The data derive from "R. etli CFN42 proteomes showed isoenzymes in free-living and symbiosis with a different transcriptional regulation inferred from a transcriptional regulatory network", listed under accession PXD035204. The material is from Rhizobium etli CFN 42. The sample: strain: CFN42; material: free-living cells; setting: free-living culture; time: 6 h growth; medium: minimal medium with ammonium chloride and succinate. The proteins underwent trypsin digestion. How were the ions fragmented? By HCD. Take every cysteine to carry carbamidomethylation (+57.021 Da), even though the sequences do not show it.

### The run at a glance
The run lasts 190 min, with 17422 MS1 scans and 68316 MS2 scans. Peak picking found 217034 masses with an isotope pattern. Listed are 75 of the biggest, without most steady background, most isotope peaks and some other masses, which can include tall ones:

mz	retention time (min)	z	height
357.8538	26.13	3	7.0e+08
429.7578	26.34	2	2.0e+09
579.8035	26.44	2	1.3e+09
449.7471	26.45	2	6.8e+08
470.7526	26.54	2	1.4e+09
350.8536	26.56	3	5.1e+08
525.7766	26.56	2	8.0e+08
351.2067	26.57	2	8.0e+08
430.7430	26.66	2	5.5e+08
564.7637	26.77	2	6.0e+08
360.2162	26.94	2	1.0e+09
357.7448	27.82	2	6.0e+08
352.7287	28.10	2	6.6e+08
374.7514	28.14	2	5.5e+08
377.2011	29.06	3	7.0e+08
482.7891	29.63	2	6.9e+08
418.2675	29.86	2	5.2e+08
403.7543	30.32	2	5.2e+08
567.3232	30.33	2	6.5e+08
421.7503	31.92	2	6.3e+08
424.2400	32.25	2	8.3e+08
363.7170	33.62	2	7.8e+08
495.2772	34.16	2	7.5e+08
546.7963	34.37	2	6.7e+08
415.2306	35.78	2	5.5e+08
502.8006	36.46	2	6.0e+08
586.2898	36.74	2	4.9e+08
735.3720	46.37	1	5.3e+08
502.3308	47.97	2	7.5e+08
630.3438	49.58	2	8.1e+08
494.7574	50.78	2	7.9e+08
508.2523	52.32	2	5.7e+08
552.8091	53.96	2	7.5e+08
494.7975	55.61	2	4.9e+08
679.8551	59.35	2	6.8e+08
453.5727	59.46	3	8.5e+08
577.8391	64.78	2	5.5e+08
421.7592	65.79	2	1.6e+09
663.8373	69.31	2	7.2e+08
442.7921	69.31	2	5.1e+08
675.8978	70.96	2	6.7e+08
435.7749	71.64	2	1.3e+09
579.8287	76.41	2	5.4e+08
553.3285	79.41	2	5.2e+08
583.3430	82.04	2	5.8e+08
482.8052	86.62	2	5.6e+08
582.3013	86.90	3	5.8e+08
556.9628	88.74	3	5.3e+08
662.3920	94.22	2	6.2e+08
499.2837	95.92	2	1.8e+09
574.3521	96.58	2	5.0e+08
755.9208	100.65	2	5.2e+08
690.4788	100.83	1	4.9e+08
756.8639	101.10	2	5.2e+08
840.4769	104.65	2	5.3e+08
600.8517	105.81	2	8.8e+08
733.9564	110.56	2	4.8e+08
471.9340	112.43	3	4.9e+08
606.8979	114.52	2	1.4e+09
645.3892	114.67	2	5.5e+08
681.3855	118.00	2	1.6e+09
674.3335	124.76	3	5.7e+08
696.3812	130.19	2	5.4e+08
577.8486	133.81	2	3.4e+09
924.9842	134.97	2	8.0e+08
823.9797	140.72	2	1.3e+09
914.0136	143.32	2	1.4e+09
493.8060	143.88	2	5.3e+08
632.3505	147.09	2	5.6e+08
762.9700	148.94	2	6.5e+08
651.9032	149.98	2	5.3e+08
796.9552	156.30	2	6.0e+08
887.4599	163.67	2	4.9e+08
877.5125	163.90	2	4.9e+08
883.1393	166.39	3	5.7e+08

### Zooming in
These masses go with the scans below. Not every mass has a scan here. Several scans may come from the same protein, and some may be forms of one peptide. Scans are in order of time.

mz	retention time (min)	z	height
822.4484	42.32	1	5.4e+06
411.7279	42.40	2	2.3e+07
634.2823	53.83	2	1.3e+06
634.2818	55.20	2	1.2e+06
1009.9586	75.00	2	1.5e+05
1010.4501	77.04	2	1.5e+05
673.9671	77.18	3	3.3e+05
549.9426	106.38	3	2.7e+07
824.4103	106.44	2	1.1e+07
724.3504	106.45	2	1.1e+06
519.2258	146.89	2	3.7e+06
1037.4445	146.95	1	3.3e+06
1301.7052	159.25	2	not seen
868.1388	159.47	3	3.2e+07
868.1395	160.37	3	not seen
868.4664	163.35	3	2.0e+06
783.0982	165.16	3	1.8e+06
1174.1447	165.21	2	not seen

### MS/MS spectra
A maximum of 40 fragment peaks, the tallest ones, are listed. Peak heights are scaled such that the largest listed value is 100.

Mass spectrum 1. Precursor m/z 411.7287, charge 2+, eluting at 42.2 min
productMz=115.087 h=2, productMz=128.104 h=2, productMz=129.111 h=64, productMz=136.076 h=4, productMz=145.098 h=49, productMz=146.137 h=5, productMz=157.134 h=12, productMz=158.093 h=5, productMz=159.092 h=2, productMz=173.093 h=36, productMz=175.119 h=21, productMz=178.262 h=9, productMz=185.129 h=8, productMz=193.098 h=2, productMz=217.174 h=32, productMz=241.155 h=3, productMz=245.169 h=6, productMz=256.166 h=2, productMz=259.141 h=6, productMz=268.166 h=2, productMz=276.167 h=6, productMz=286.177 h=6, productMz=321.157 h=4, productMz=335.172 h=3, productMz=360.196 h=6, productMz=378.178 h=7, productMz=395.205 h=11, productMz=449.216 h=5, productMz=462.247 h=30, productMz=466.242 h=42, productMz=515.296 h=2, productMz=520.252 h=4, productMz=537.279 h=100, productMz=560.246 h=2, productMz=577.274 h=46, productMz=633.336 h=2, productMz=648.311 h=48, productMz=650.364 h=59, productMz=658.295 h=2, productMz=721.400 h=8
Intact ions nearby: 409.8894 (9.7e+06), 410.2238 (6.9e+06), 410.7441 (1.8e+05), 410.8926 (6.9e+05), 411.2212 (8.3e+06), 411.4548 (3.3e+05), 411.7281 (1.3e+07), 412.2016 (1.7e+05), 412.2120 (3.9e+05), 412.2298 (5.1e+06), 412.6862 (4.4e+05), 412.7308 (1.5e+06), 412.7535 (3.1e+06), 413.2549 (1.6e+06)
Peak assignments: 175.119: y1 | 395.205: y3 | 466.242: y4 | 537.279: y5 | 650.364: y6 | 721.400: y7 | 173.093: b2 | 286.177: b3 | 158.093: y1-NH3 | 321.157: y2-NH3 | 378.178: y3-NH3 | 449.216: y4-NH3 | 520.252: y5-NH3 | 633.336: y6-NH3 | 268.166: b3-H2O | 145.098: a2 | 157.134: internal AI-CO | 185.129: internal AI | 256.166: internal AIA | 136.076: immonium Y
Interpretation: TAIAAGYR [99%]
Protein: Probable oxidoreductase protein, aldo/keto reductase family (RHE_CH03966, Q2K375)

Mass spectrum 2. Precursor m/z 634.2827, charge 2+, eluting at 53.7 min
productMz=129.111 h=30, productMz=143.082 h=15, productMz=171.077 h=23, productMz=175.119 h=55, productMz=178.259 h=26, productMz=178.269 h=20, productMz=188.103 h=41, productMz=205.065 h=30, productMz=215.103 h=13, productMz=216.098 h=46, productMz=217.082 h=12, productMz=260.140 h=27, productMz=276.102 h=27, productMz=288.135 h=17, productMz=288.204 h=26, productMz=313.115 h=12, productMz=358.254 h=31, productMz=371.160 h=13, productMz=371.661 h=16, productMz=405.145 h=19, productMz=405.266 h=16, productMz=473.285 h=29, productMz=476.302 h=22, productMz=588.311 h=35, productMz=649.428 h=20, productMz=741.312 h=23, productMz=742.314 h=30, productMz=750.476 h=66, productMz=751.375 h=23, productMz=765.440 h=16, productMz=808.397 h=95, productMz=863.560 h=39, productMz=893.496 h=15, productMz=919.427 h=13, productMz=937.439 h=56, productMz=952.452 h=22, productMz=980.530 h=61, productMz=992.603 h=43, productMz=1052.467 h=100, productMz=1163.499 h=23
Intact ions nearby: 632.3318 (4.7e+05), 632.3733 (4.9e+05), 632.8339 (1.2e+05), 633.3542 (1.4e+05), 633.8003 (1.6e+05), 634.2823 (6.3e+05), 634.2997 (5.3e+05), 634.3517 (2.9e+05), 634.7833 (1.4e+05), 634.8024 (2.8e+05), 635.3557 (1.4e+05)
Peak assignments: 175.119: y1 | 288.204: y2 | 473.285: y4 | 588.311: y5 | 751.375: y6 | 808.397: y7 | 937.439: y8 | 1052.467: y9 | 216.098: b2 | 919.427: y8-H2O | 313.115: b3-H2O | 188.103: a2 | 217.082: internal TD
Interpretation: NTDQ[Deamidated]GYDNALR [99%]
Protein: Probable oxidoreductase protein, aldo/keto reductase family (RHE_CH03966, Q2K375)

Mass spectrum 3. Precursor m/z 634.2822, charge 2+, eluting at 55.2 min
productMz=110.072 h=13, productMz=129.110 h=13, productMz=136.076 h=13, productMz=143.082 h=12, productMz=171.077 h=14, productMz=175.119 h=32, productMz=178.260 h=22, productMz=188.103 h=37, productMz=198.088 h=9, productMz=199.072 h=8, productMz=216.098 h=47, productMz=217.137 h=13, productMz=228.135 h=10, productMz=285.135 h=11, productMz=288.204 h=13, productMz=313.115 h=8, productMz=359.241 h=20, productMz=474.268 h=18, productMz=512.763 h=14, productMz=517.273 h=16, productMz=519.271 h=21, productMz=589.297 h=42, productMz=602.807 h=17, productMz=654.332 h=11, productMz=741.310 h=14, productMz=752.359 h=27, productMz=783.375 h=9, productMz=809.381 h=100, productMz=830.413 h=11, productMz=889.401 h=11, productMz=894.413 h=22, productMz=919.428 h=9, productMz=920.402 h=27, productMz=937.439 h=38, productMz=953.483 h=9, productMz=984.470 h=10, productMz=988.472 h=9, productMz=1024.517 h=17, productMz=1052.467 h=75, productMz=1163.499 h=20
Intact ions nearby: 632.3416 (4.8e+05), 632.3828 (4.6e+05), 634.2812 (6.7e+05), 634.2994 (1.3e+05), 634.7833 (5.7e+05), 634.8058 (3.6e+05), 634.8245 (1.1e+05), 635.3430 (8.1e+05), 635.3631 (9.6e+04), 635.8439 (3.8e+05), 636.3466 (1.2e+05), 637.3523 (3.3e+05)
The same precursor as scan 2. A modification may sit on another residue here, which would move the fragments between the two sites. Shared peaks include scan 2's b2, y1, y2, y8 and y9.
Peak assignments: 175.119: y1 | 288.204: y2 | 359.241: y3 | 474.268: y4 | 589.297: y5 | 752.359: y6 | 809.381: y7 | 937.439: y8 | 1052.467: y9 | 216.098: b2 | 919.428: y8-H2O | 198.088: b2-H2O | 199.072: b2-NH3 | 313.115: b3-H2O | 188.103: a2 | 136.076: immonium Y
Interpretation: NTDQGYDN[Deamidated]ALR [99%]
Protein: Probable oxidoreductase protein, aldo/keto reductase family (RHE_CH03966, Q2K375)

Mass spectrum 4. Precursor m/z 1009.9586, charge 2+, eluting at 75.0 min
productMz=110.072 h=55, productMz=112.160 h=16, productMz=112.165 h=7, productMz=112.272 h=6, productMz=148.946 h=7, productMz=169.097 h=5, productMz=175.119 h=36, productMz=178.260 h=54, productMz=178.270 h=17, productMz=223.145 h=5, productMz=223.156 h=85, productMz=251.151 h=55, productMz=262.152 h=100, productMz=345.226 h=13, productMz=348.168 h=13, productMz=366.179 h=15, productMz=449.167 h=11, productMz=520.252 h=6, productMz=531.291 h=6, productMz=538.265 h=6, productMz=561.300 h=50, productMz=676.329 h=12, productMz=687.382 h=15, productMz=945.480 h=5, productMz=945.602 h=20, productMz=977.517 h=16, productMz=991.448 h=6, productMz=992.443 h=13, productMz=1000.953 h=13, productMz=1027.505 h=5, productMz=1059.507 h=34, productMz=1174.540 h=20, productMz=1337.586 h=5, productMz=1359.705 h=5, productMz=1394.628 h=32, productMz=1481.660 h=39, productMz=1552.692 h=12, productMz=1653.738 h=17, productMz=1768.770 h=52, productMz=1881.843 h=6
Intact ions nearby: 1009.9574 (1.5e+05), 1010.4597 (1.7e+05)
Peak assignments: 175.119: y1 | 345.226: y3 | 531.291: y5 | 687.382: y7 | 1059.507: y10 | 1174.540: y11 | 1394.628: y13 | 1481.660: y14 | 1552.692: y15 | 1653.738: y16 | 1768.770: y17 | 1881.843: y18 | 251.151: b2 | 366.179: b3 | 538.265: b5 | 348.168: b3-H2O | 520.252: b5-H2O | 223.156: a2 | 1000.953: p-H2O++ | 110.072: immonium H
Interpretation: HIDTASGYDNEEGVGEGIR [99%]
Protein: Probable oxidoreductase protein, aldo/keto reductase family (RHE_CH03966, Q2K375)

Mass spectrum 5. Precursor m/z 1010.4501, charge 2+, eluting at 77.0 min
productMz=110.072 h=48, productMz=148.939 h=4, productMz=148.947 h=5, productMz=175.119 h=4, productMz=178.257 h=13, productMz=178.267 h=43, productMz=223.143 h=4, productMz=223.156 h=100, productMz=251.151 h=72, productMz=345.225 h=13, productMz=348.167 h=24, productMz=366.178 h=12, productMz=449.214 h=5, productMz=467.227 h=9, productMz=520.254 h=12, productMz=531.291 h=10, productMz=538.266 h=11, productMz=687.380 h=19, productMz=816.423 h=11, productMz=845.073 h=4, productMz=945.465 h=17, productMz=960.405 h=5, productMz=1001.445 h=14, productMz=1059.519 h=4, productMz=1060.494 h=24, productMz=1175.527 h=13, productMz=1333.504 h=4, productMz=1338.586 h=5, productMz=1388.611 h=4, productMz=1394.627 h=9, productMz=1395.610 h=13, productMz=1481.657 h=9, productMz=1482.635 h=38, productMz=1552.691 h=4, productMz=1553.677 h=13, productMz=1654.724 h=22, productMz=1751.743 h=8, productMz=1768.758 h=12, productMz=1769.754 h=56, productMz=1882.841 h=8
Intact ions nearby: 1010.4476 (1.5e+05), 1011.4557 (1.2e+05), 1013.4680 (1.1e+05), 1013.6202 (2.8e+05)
Relative to scan 4, the neutral mass is about 0.98 Da heavier. Shared peaks include that scan's b2, b3, b5, y1, y3, y5 and y7. Moved by the same mass: scan 4's y10 to 1060.494, y11 to 1175.527, y13 to 1395.610, y14 to 1482.635, y15 to 1553.677.
Peak assignments: 175.119: y1 | 345.225: y3 | 531.291: y5 | 687.380: y7 | 816.423: y8 | 945.465: y9 | 1060.494: y10 | 1175.527: y11 | 1338.586: y12 | 1395.610: y13 | 1482.635: y14 | 1553.677: y15 | 1654.724: y16 | 1769.754: y17 | 1882.841: y18 | 251.151: b2 | 366.178: b3 | 467.227: b4 | 538.266: b5 | 960.405: b9 | 1751.743: y17-H2O | 348.167: b3-H2O | 449.214: b4-H2O | 520.254: b5-H2O | 223.156: a2 | 1001.445: p-H2O++ | 110.072: immonium H
Interpretation: HIDTASGYDN[Deamidated]EEGVGEGIR [99%]
Protein: Probable oxidoreductase protein, aldo/keto reductase family (RHE_CH03966, Q2K375)

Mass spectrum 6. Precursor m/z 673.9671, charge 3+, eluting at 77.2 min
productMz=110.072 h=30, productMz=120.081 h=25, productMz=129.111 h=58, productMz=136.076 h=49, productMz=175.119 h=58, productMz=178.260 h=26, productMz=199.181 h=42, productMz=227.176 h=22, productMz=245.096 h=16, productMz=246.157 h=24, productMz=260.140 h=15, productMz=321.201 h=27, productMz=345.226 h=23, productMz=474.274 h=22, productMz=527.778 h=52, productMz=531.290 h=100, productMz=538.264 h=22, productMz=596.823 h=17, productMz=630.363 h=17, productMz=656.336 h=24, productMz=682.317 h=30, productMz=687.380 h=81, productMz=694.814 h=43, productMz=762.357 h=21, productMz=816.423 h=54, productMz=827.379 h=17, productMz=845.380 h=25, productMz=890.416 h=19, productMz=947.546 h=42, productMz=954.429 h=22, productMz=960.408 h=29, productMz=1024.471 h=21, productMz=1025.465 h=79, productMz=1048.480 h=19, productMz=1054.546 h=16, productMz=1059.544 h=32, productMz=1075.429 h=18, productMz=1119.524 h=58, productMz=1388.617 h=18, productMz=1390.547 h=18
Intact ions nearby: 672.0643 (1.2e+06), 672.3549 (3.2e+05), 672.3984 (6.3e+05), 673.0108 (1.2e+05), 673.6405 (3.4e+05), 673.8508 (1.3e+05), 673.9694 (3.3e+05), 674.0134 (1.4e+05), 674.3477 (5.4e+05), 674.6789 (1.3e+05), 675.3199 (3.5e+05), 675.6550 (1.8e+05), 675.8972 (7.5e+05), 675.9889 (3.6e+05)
The same neutral mass as scan 5, in a different charge state and at about the same time. Recurring here: scan 5's b5, b9, y1, y3, y5, y7 and y8.
Peak assignments: 175.119: y1 | 345.226: y3 | 531.290: y5 | 630.363: y6 | 687.380: y7 | 816.423: y8 | 538.264: b5 | 682.317: b7 | 845.380: b8 | 960.408: b9 | 1075.429: b10 | 1390.547: b13 | 110.072: immonium H | 136.076: immonium Y
Interpretation: HIDTASGYDN[Deamidated]EEGVGEGIR [98%]
Protein: Probable oxidoreductase protein, aldo/keto reductase family (RHE_CH03966, Q2K375)

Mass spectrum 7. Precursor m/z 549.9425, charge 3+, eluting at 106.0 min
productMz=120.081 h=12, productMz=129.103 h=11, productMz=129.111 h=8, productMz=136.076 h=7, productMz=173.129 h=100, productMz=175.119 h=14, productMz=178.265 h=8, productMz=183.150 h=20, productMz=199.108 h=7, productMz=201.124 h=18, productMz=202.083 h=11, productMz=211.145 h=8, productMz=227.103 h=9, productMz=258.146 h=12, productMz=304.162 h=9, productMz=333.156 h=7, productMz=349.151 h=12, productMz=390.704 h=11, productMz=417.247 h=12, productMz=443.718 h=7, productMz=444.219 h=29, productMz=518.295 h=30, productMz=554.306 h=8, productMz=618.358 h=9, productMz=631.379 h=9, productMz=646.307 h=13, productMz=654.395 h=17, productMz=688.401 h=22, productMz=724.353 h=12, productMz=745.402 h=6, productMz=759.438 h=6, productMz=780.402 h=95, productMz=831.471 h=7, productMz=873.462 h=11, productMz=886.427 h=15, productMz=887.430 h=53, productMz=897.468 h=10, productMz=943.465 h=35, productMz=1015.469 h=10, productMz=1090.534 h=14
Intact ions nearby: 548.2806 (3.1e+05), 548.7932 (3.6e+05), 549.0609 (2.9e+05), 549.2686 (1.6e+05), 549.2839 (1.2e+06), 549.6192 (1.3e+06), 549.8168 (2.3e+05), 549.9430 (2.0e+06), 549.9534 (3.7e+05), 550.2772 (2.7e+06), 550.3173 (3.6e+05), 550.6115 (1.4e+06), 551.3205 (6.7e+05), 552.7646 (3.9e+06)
Peak assignments: 175.119: y1 | 304.162: y2 | 417.247: y3 | 554.306: y4 | 780.402: y6 | 390.704: y6++ | 943.465: y7 | 1090.534: y8 | 646.307: y10++ | 724.353: y12++ | 201.124: b2 | 258.146: b3 | 173.129: a2 | 199.108: internal PE-CO | 202.083: internal SN | 227.103: internal PE | 349.151: internal SNF | 120.081: immonium F | 136.076: immonium Y
Interpretation: SIGVSNFYPEHLER [99%]
Protein: Probable oxidoreductase protein, aldo/keto reductase family (RHE_CH03966, Q2K375)

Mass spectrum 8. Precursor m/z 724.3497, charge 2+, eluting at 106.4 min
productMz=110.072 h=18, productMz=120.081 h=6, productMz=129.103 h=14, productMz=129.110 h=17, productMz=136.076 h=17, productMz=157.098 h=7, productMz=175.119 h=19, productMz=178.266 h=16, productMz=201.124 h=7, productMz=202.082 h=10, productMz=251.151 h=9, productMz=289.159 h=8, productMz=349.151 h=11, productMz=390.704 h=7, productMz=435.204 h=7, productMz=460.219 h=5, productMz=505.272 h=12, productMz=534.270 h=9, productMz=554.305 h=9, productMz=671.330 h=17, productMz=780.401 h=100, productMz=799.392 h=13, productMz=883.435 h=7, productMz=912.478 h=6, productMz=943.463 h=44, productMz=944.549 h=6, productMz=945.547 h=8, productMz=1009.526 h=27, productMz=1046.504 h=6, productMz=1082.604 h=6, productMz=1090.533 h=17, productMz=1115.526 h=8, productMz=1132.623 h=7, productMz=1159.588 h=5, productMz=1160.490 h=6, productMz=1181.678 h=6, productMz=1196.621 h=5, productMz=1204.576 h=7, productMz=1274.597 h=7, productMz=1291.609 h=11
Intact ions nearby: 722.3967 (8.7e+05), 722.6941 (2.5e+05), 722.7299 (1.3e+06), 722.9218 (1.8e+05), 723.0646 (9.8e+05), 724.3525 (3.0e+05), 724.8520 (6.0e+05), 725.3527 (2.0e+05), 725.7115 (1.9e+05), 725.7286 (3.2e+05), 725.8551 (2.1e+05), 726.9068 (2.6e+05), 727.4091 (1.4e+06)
Compared with scan 7, the neutral mass is about 200.12 Da lighter. Shared peaks include that scan's y1, y4, y6, y6++, y7 and y8.
Peak assignments: 175.119: y1 | 554.305: y4 | 780.401: y6 | 390.704: y6++ | 943.463: y7 | 1090.533: y8 | 1204.576: y9 | 1291.609: y10 | 157.098: b2 | 129.103: a2 | 202.082: internal SN | 251.151: internal HL | 349.151: internal SNF | 110.072: immonium H | 120.081: immonium F | 136.076: immonium Y
Interpretation: GVSNFYPEHLER [99%]
Protein: Probable oxidoreductase protein, aldo/keto reductase family (RHE_CH03966, Q2K375)

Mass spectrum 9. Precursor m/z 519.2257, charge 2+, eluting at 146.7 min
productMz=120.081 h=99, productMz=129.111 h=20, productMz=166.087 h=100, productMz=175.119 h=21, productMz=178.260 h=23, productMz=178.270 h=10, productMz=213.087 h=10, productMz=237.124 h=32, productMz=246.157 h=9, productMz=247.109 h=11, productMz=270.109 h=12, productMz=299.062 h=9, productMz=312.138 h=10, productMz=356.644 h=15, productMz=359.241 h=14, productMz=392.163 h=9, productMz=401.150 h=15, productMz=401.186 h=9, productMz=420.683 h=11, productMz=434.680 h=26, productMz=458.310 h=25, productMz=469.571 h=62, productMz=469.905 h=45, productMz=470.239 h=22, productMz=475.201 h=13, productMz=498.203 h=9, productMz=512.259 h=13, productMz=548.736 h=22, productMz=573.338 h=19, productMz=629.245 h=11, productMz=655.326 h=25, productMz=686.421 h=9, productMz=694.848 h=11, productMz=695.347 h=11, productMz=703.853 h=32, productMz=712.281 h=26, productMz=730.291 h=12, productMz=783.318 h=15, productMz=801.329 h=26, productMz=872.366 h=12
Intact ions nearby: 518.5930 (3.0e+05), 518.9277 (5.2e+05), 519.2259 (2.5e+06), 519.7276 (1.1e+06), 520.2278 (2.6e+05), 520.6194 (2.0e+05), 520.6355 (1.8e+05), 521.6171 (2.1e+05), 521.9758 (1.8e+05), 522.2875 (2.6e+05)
Peak assignments: 166.087: y1 | 237.124: y2 | 401.150: b4 | 498.203: b5 | 629.245: b6 | 730.291: b7 | 801.329: b8 | 872.366: b9 | 712.281: b7-H2O | 783.318: b8-H2O | 213.087: internal PD | 270.109: internal GPD | 401.186: internal PMTA | 120.081: immonium F
Interpretation: MGPDPMTAAF [99%]
Protein: Probable oxidoreductase protein, aldo/keto reductase family (RHE_CH03966, Q2K375)

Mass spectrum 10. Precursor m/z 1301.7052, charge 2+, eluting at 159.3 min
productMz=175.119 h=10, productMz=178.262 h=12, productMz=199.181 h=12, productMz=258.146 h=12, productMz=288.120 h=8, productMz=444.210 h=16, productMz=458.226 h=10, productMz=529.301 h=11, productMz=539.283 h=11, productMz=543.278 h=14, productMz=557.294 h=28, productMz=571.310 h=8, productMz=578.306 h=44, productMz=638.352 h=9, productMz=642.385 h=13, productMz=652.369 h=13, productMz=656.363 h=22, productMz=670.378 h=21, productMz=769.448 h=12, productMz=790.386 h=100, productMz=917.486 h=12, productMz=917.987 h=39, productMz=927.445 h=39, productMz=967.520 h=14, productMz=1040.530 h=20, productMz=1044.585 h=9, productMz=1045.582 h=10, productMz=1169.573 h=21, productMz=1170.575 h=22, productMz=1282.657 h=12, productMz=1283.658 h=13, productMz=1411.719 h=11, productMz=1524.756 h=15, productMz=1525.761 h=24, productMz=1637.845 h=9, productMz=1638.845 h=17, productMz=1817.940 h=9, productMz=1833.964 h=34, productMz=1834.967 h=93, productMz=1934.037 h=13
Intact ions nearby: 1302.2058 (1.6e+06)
Peak assignments: 175.119: y1 | 578.306: y4 | 790.386: y6 | 927.445: y7 | 1040.530: y8 | 1169.573: y9 | 1282.657: y10 | 1524.756: y12 | 1637.845: y13 | 1833.964: y15 | 917.486: y15++ | 571.310: b6 | 670.378: b7 | 769.448: b8 | 652.369: b7-H2O | 199.181: a2 | 642.385: a7 | 258.146: internal TGV | 288.120: internal GET | 1170.575: y9 M+1 | 1283.658: y10 M+1 | 1525.761: y12 M+1 | 1638.845: y13 M+1
Interpretation: IIGETGVVPVINQIELHPDFQQR [99%]
Protein: Probable oxidoreductase protein, aldo/keto reductase family (RHE_CH03966, Q2K375)

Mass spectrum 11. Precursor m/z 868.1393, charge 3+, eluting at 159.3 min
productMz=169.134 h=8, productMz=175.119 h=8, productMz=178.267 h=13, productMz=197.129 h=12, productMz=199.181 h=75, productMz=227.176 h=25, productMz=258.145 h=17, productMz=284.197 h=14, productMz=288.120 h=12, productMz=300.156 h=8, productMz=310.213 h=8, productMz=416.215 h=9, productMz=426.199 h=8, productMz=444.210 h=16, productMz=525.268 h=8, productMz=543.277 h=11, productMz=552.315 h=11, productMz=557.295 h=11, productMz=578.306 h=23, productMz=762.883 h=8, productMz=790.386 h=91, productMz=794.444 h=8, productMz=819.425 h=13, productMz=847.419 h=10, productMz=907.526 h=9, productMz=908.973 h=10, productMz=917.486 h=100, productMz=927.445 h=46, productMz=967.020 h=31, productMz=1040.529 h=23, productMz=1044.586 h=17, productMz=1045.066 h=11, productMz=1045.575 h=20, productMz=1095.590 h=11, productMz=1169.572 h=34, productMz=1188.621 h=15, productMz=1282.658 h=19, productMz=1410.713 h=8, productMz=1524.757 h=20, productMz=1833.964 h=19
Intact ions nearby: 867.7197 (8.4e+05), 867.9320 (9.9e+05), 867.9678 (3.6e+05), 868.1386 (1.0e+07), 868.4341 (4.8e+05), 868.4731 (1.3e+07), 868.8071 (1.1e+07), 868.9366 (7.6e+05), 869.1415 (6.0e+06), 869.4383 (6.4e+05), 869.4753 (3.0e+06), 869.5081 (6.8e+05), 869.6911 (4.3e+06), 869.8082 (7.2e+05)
The same neutral mass as scan 10, at another charge and at about the same time. Shared peaks include that scan's y6, y7, y8, y9, y10, y12, y15 and y15++.
Peak assignments: 175.119: y1 | 578.306: y4 | 790.386: y6 | 927.445: y7 | 1040.529: y8 | 1169.572: y9 | 1282.658: y10 | 1410.713: y11 | 1524.757: y12 | 762.883: y12++ | 819.425: y13++ | 1833.964: y15 | 917.486: y15++ | 967.020: y16++ | 1045.066: y18++ | 1095.590: y19++ | 1188.621: y21++ | 227.176: b2 | 284.197: b3 | 908.973: y15-NH3++ | 199.181: a2 | 169.134: internal VP-CO | 197.129: internal VP | 258.145: internal TGV | 288.120: internal GET | 300.156: internal IGE | 310.213: internal PVI | 552.315: internal PVINQ | 1045.575: y18++ M+1
Interpretation: IIGETGVVPVINQIELHPDFQQR [99%]
Protein: Probable oxidoreductase protein, aldo/keto reductase family (RHE_CH03966, Q2K375)

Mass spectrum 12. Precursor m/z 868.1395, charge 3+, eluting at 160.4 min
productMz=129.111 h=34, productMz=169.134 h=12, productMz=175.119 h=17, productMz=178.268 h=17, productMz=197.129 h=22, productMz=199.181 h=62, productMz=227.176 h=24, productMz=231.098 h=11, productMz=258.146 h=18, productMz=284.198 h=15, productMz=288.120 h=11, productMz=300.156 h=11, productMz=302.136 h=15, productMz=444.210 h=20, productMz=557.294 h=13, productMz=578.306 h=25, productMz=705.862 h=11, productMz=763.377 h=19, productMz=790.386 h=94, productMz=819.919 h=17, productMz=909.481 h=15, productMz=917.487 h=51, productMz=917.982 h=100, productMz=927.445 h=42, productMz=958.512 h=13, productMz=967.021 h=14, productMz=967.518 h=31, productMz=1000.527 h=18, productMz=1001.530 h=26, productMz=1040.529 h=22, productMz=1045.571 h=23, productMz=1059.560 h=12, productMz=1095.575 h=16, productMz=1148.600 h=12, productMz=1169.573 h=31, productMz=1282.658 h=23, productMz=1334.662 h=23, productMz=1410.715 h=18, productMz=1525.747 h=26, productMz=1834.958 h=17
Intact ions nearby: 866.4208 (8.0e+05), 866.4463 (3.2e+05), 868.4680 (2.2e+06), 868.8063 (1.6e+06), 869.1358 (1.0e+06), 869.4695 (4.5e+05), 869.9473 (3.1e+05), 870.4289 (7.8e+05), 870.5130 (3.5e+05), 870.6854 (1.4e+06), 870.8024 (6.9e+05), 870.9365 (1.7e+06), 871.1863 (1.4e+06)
The same precursor as scan 11. Shared peaks include scan 11's y6, y7, y8, y9, y10, y11, y15++ and y16++.
Peak assignments: 175.119: y1 | 578.306: y4 | 790.386: y6 | 927.445: y7 | 1040.529: y8 | 1169.573: y9 | 1282.658: y10 | 1410.715: y11 | 705.862: y11++ | 917.487: y15++ | 967.021: y16++ | 227.176: b2 | 284.198: b3 | 958.512: y16-NH3++ | 199.181: a2 | 169.134: internal VP-CO | 197.129: internal VP | 231.098: internal ET | 258.146: internal TGV | 288.120: internal GET | 300.156: internal IGE | 917.982: y15++ M+1 | 967.518: y16++ M+1
Interpretation: IIGETGVVPVINQIELHPDFQQR [99%]
Protein: Probable oxidoreductase protein, aldo/keto reductase family (RHE_CH03966, Q2K375)

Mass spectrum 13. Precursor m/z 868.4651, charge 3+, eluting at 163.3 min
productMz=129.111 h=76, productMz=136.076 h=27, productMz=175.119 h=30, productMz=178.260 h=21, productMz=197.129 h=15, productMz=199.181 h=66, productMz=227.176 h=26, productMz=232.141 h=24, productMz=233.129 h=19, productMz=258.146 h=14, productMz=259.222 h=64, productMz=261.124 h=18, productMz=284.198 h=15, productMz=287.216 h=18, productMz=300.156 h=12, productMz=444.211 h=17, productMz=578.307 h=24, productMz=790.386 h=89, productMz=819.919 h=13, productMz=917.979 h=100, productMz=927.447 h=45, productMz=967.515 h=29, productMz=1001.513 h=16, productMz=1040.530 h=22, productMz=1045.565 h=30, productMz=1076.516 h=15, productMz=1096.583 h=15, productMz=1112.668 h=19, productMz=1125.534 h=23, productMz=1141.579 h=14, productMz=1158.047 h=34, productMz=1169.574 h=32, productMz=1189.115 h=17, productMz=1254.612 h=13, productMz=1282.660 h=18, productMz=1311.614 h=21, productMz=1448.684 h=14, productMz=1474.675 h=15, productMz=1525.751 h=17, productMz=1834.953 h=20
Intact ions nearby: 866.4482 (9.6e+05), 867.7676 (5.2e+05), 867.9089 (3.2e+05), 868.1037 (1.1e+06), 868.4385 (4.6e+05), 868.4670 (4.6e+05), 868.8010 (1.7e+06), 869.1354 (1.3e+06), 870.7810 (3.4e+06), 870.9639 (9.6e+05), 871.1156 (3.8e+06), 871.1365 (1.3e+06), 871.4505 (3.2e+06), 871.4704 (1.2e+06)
Relative to scan 12, the neutral mass is about 0.98 Da heavier. Shared peaks include scan 12's b3, y1, y4, y6, y7, y8, y9 and y10. Moved by the same mass, divided by the ion's charge: that scan's y15++ to 917.979, y16++ to 967.515.
Peak assignments: 175.119: y1 | 578.307: y4 | 790.386: y6 | 927.447: y7 | 1040.530: y8 | 1169.574: y9 | 1282.660: y10 | 1525.751: y12 | 819.919: y13++ | 1834.953: y15 | 917.979: y15++ | 967.515: y16++ | 1045.565: y18++ | 1189.115: y21++ | 227.176: b2 | 284.198: b3 | 199.181: a2 | 197.129: internal VP | 258.146: internal TGV | 300.156: internal IGE
Interpretation: IIGETGVVPVIN[Deamidated]QIELHPDFQQR [55%] / IIGETGVVPVINQ[Deamidated]IELHPDFQQR [45%]
Protein: Probable oxidoreductase protein, aldo/keto reductase family (RHE_CH03966, Q2K375)

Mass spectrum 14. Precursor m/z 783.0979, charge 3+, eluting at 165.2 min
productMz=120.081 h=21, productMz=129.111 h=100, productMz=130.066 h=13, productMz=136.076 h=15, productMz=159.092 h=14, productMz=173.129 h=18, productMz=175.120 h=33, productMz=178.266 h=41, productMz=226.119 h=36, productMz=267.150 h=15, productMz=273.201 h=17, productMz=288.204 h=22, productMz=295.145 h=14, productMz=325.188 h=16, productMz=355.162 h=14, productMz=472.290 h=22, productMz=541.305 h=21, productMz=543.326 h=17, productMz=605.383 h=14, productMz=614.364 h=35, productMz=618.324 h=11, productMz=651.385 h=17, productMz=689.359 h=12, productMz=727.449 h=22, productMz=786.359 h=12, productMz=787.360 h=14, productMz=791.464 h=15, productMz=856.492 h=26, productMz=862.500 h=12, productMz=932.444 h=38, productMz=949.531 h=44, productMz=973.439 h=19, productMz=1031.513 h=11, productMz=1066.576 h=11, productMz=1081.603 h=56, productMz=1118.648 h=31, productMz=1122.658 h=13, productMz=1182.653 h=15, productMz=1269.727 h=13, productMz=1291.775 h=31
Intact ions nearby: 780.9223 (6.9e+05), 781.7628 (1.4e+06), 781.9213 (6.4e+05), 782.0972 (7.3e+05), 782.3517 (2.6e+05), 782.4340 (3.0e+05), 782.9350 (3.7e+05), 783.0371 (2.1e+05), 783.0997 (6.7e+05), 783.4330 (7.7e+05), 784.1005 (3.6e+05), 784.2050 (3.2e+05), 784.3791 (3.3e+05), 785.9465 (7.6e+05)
Peak assignments: 175.120: y1 | 472.290: y4 | 543.326: y5 | 614.364: y6 | 727.449: y7 | 856.492: y8 | 1081.603: y10 | 541.305: y10++ | 1182.653: y11 | 173.129: a2 | 325.188: internal PQV | 355.162: internal PQE | 159.092: immonium W
Interpretation: SIPQVGLGVWQTPQEIAAPTVR [90%]
Protein: Probable oxidoreductase protein, aldo/keto reductase family (RHE_CH03966, Q2K375)

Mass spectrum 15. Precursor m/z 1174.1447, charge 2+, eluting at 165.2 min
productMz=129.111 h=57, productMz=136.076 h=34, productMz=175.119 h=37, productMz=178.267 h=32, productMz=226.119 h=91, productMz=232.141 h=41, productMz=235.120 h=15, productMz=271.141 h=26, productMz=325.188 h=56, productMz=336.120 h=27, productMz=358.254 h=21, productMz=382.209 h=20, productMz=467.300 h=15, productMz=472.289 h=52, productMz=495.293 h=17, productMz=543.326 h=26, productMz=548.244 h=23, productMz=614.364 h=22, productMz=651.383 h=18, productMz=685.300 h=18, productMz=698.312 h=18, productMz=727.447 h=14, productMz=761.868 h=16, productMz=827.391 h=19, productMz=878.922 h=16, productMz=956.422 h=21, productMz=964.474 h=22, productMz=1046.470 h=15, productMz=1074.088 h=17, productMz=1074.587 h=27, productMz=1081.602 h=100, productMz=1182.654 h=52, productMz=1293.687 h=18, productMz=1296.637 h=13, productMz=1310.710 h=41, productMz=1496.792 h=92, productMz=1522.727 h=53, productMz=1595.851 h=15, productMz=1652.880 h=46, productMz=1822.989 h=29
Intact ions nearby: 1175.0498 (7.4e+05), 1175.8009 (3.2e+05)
The same neutral mass as scan 14, at another charge and at about the same time. Recurring here: scan 14's y1, y4, y5, y6, y7, y10 and y11.
Peak assignments: 175.119: y1 | 472.289: y4 | 543.326: y5 | 614.364: y6 | 727.447: y7 | 1081.602: y10 | 1182.654: y11 | 1310.710: y12 | 1496.792: y13 | 1595.851: y14 | 1652.880: y15 | 1822.989: y17 | 1074.088: y20++ | 1293.687: y12-NH3 | 226.119: internal PQ | 325.188: internal PQV | 382.209: internal PQVG | 495.293: internal PQVGL | 1074.587: y20++ M+1
Interpretation: SIPQVGLGVWQTPQEIAAPTVR [99%]
Protein: Probable oxidoreductase protein, aldo/keto reductase family (RHE_CH03966, Q2K375)

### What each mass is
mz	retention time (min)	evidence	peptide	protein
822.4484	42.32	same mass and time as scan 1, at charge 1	TAIAAGYR	Probable oxidoreductase protein, aldo/keto reductase family (Q2K375)
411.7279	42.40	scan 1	TAIAAGYR	Probable oxidoreductase protein, aldo/keto reductase family (Q2K375)
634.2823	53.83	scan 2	NTDQ[Deamidated]GYDNALR	Probable oxidoreductase protein, aldo/keto reductase family (Q2K375)
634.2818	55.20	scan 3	NTDQGYDN[Deamidated]ALR	Probable oxidoreductase protein, aldo/keto reductase family (Q2K375)
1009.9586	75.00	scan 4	HIDTASGYDNEEGVGEGIR	Probable oxidoreductase protein, aldo/keto reductase family (Q2K375)
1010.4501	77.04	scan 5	HIDTASGYDN[Deamidated]EEGVGEGIR	Probable oxidoreductase protein, aldo/keto reductase family (Q2K375)
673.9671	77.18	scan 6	HIDTASGYDN[Deamidated]EEGVGEGIR	Probable oxidoreductase protein, aldo/keto reductase family (Q2K375)
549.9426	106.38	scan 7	SIGVSNFYPEHLER	Probable oxidoreductase protein, aldo/keto reductase family (Q2K375)
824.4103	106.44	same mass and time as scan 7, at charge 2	SIGVSNFYPEHLER	Probable oxidoreductase protein, aldo/keto reductase family (Q2K375)
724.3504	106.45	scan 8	GVSNFYPEHLER	Probable oxidoreductase protein, aldo/keto reductase family (Q2K375)
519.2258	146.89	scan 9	MGPDPMTAAF	Probable oxidoreductase protein, aldo/keto reductase family (Q2K375)
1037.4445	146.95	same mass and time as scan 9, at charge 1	MGPDPMTAAF	Probable oxidoreductase protein, aldo/keto reductase family (Q2K375)
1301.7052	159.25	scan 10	IIGETGVVPVINQIELHPDFQQR	Probable oxidoreductase protein, aldo/keto reductase family (Q2K375)
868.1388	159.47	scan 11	IIGETGVVPVINQIELHPDFQQR	Probable oxidoreductase protein, aldo/keto reductase family (Q2K375)
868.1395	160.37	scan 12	IIGETGVVPVINQIELHPDFQQR	Probable oxidoreductase protein, aldo/keto reductase family (Q2K375)
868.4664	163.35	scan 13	IIGETGVVPVIN[Deamidated]QIELHPDFQQR (site uncertain)	Probable oxidoreductase protein, aldo/keto reductase family (Q2K375)
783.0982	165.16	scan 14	SIPQVGLGVWQTPQEIAAPTVR	Probable oxidoreductase protein, aldo/keto reductase family (Q2K375)
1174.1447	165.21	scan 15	SIPQVGLGVWQTPQEIAAPTVR	Probable oxidoreductase protein, aldo/keto reductase family (Q2K375)

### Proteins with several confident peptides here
- Scans 1, 2, 3, 4, 5, 6, 7, 8, 9, 10, 11, 12, 13, 14 and 15: 8 peptides of Probable oxidoreductase protein, aldo/keto reductase family (RHE_CH03966, Q2K375). These scans cover residues 39-87, 104-114, 161-197 and 292-301 of its 301 residues.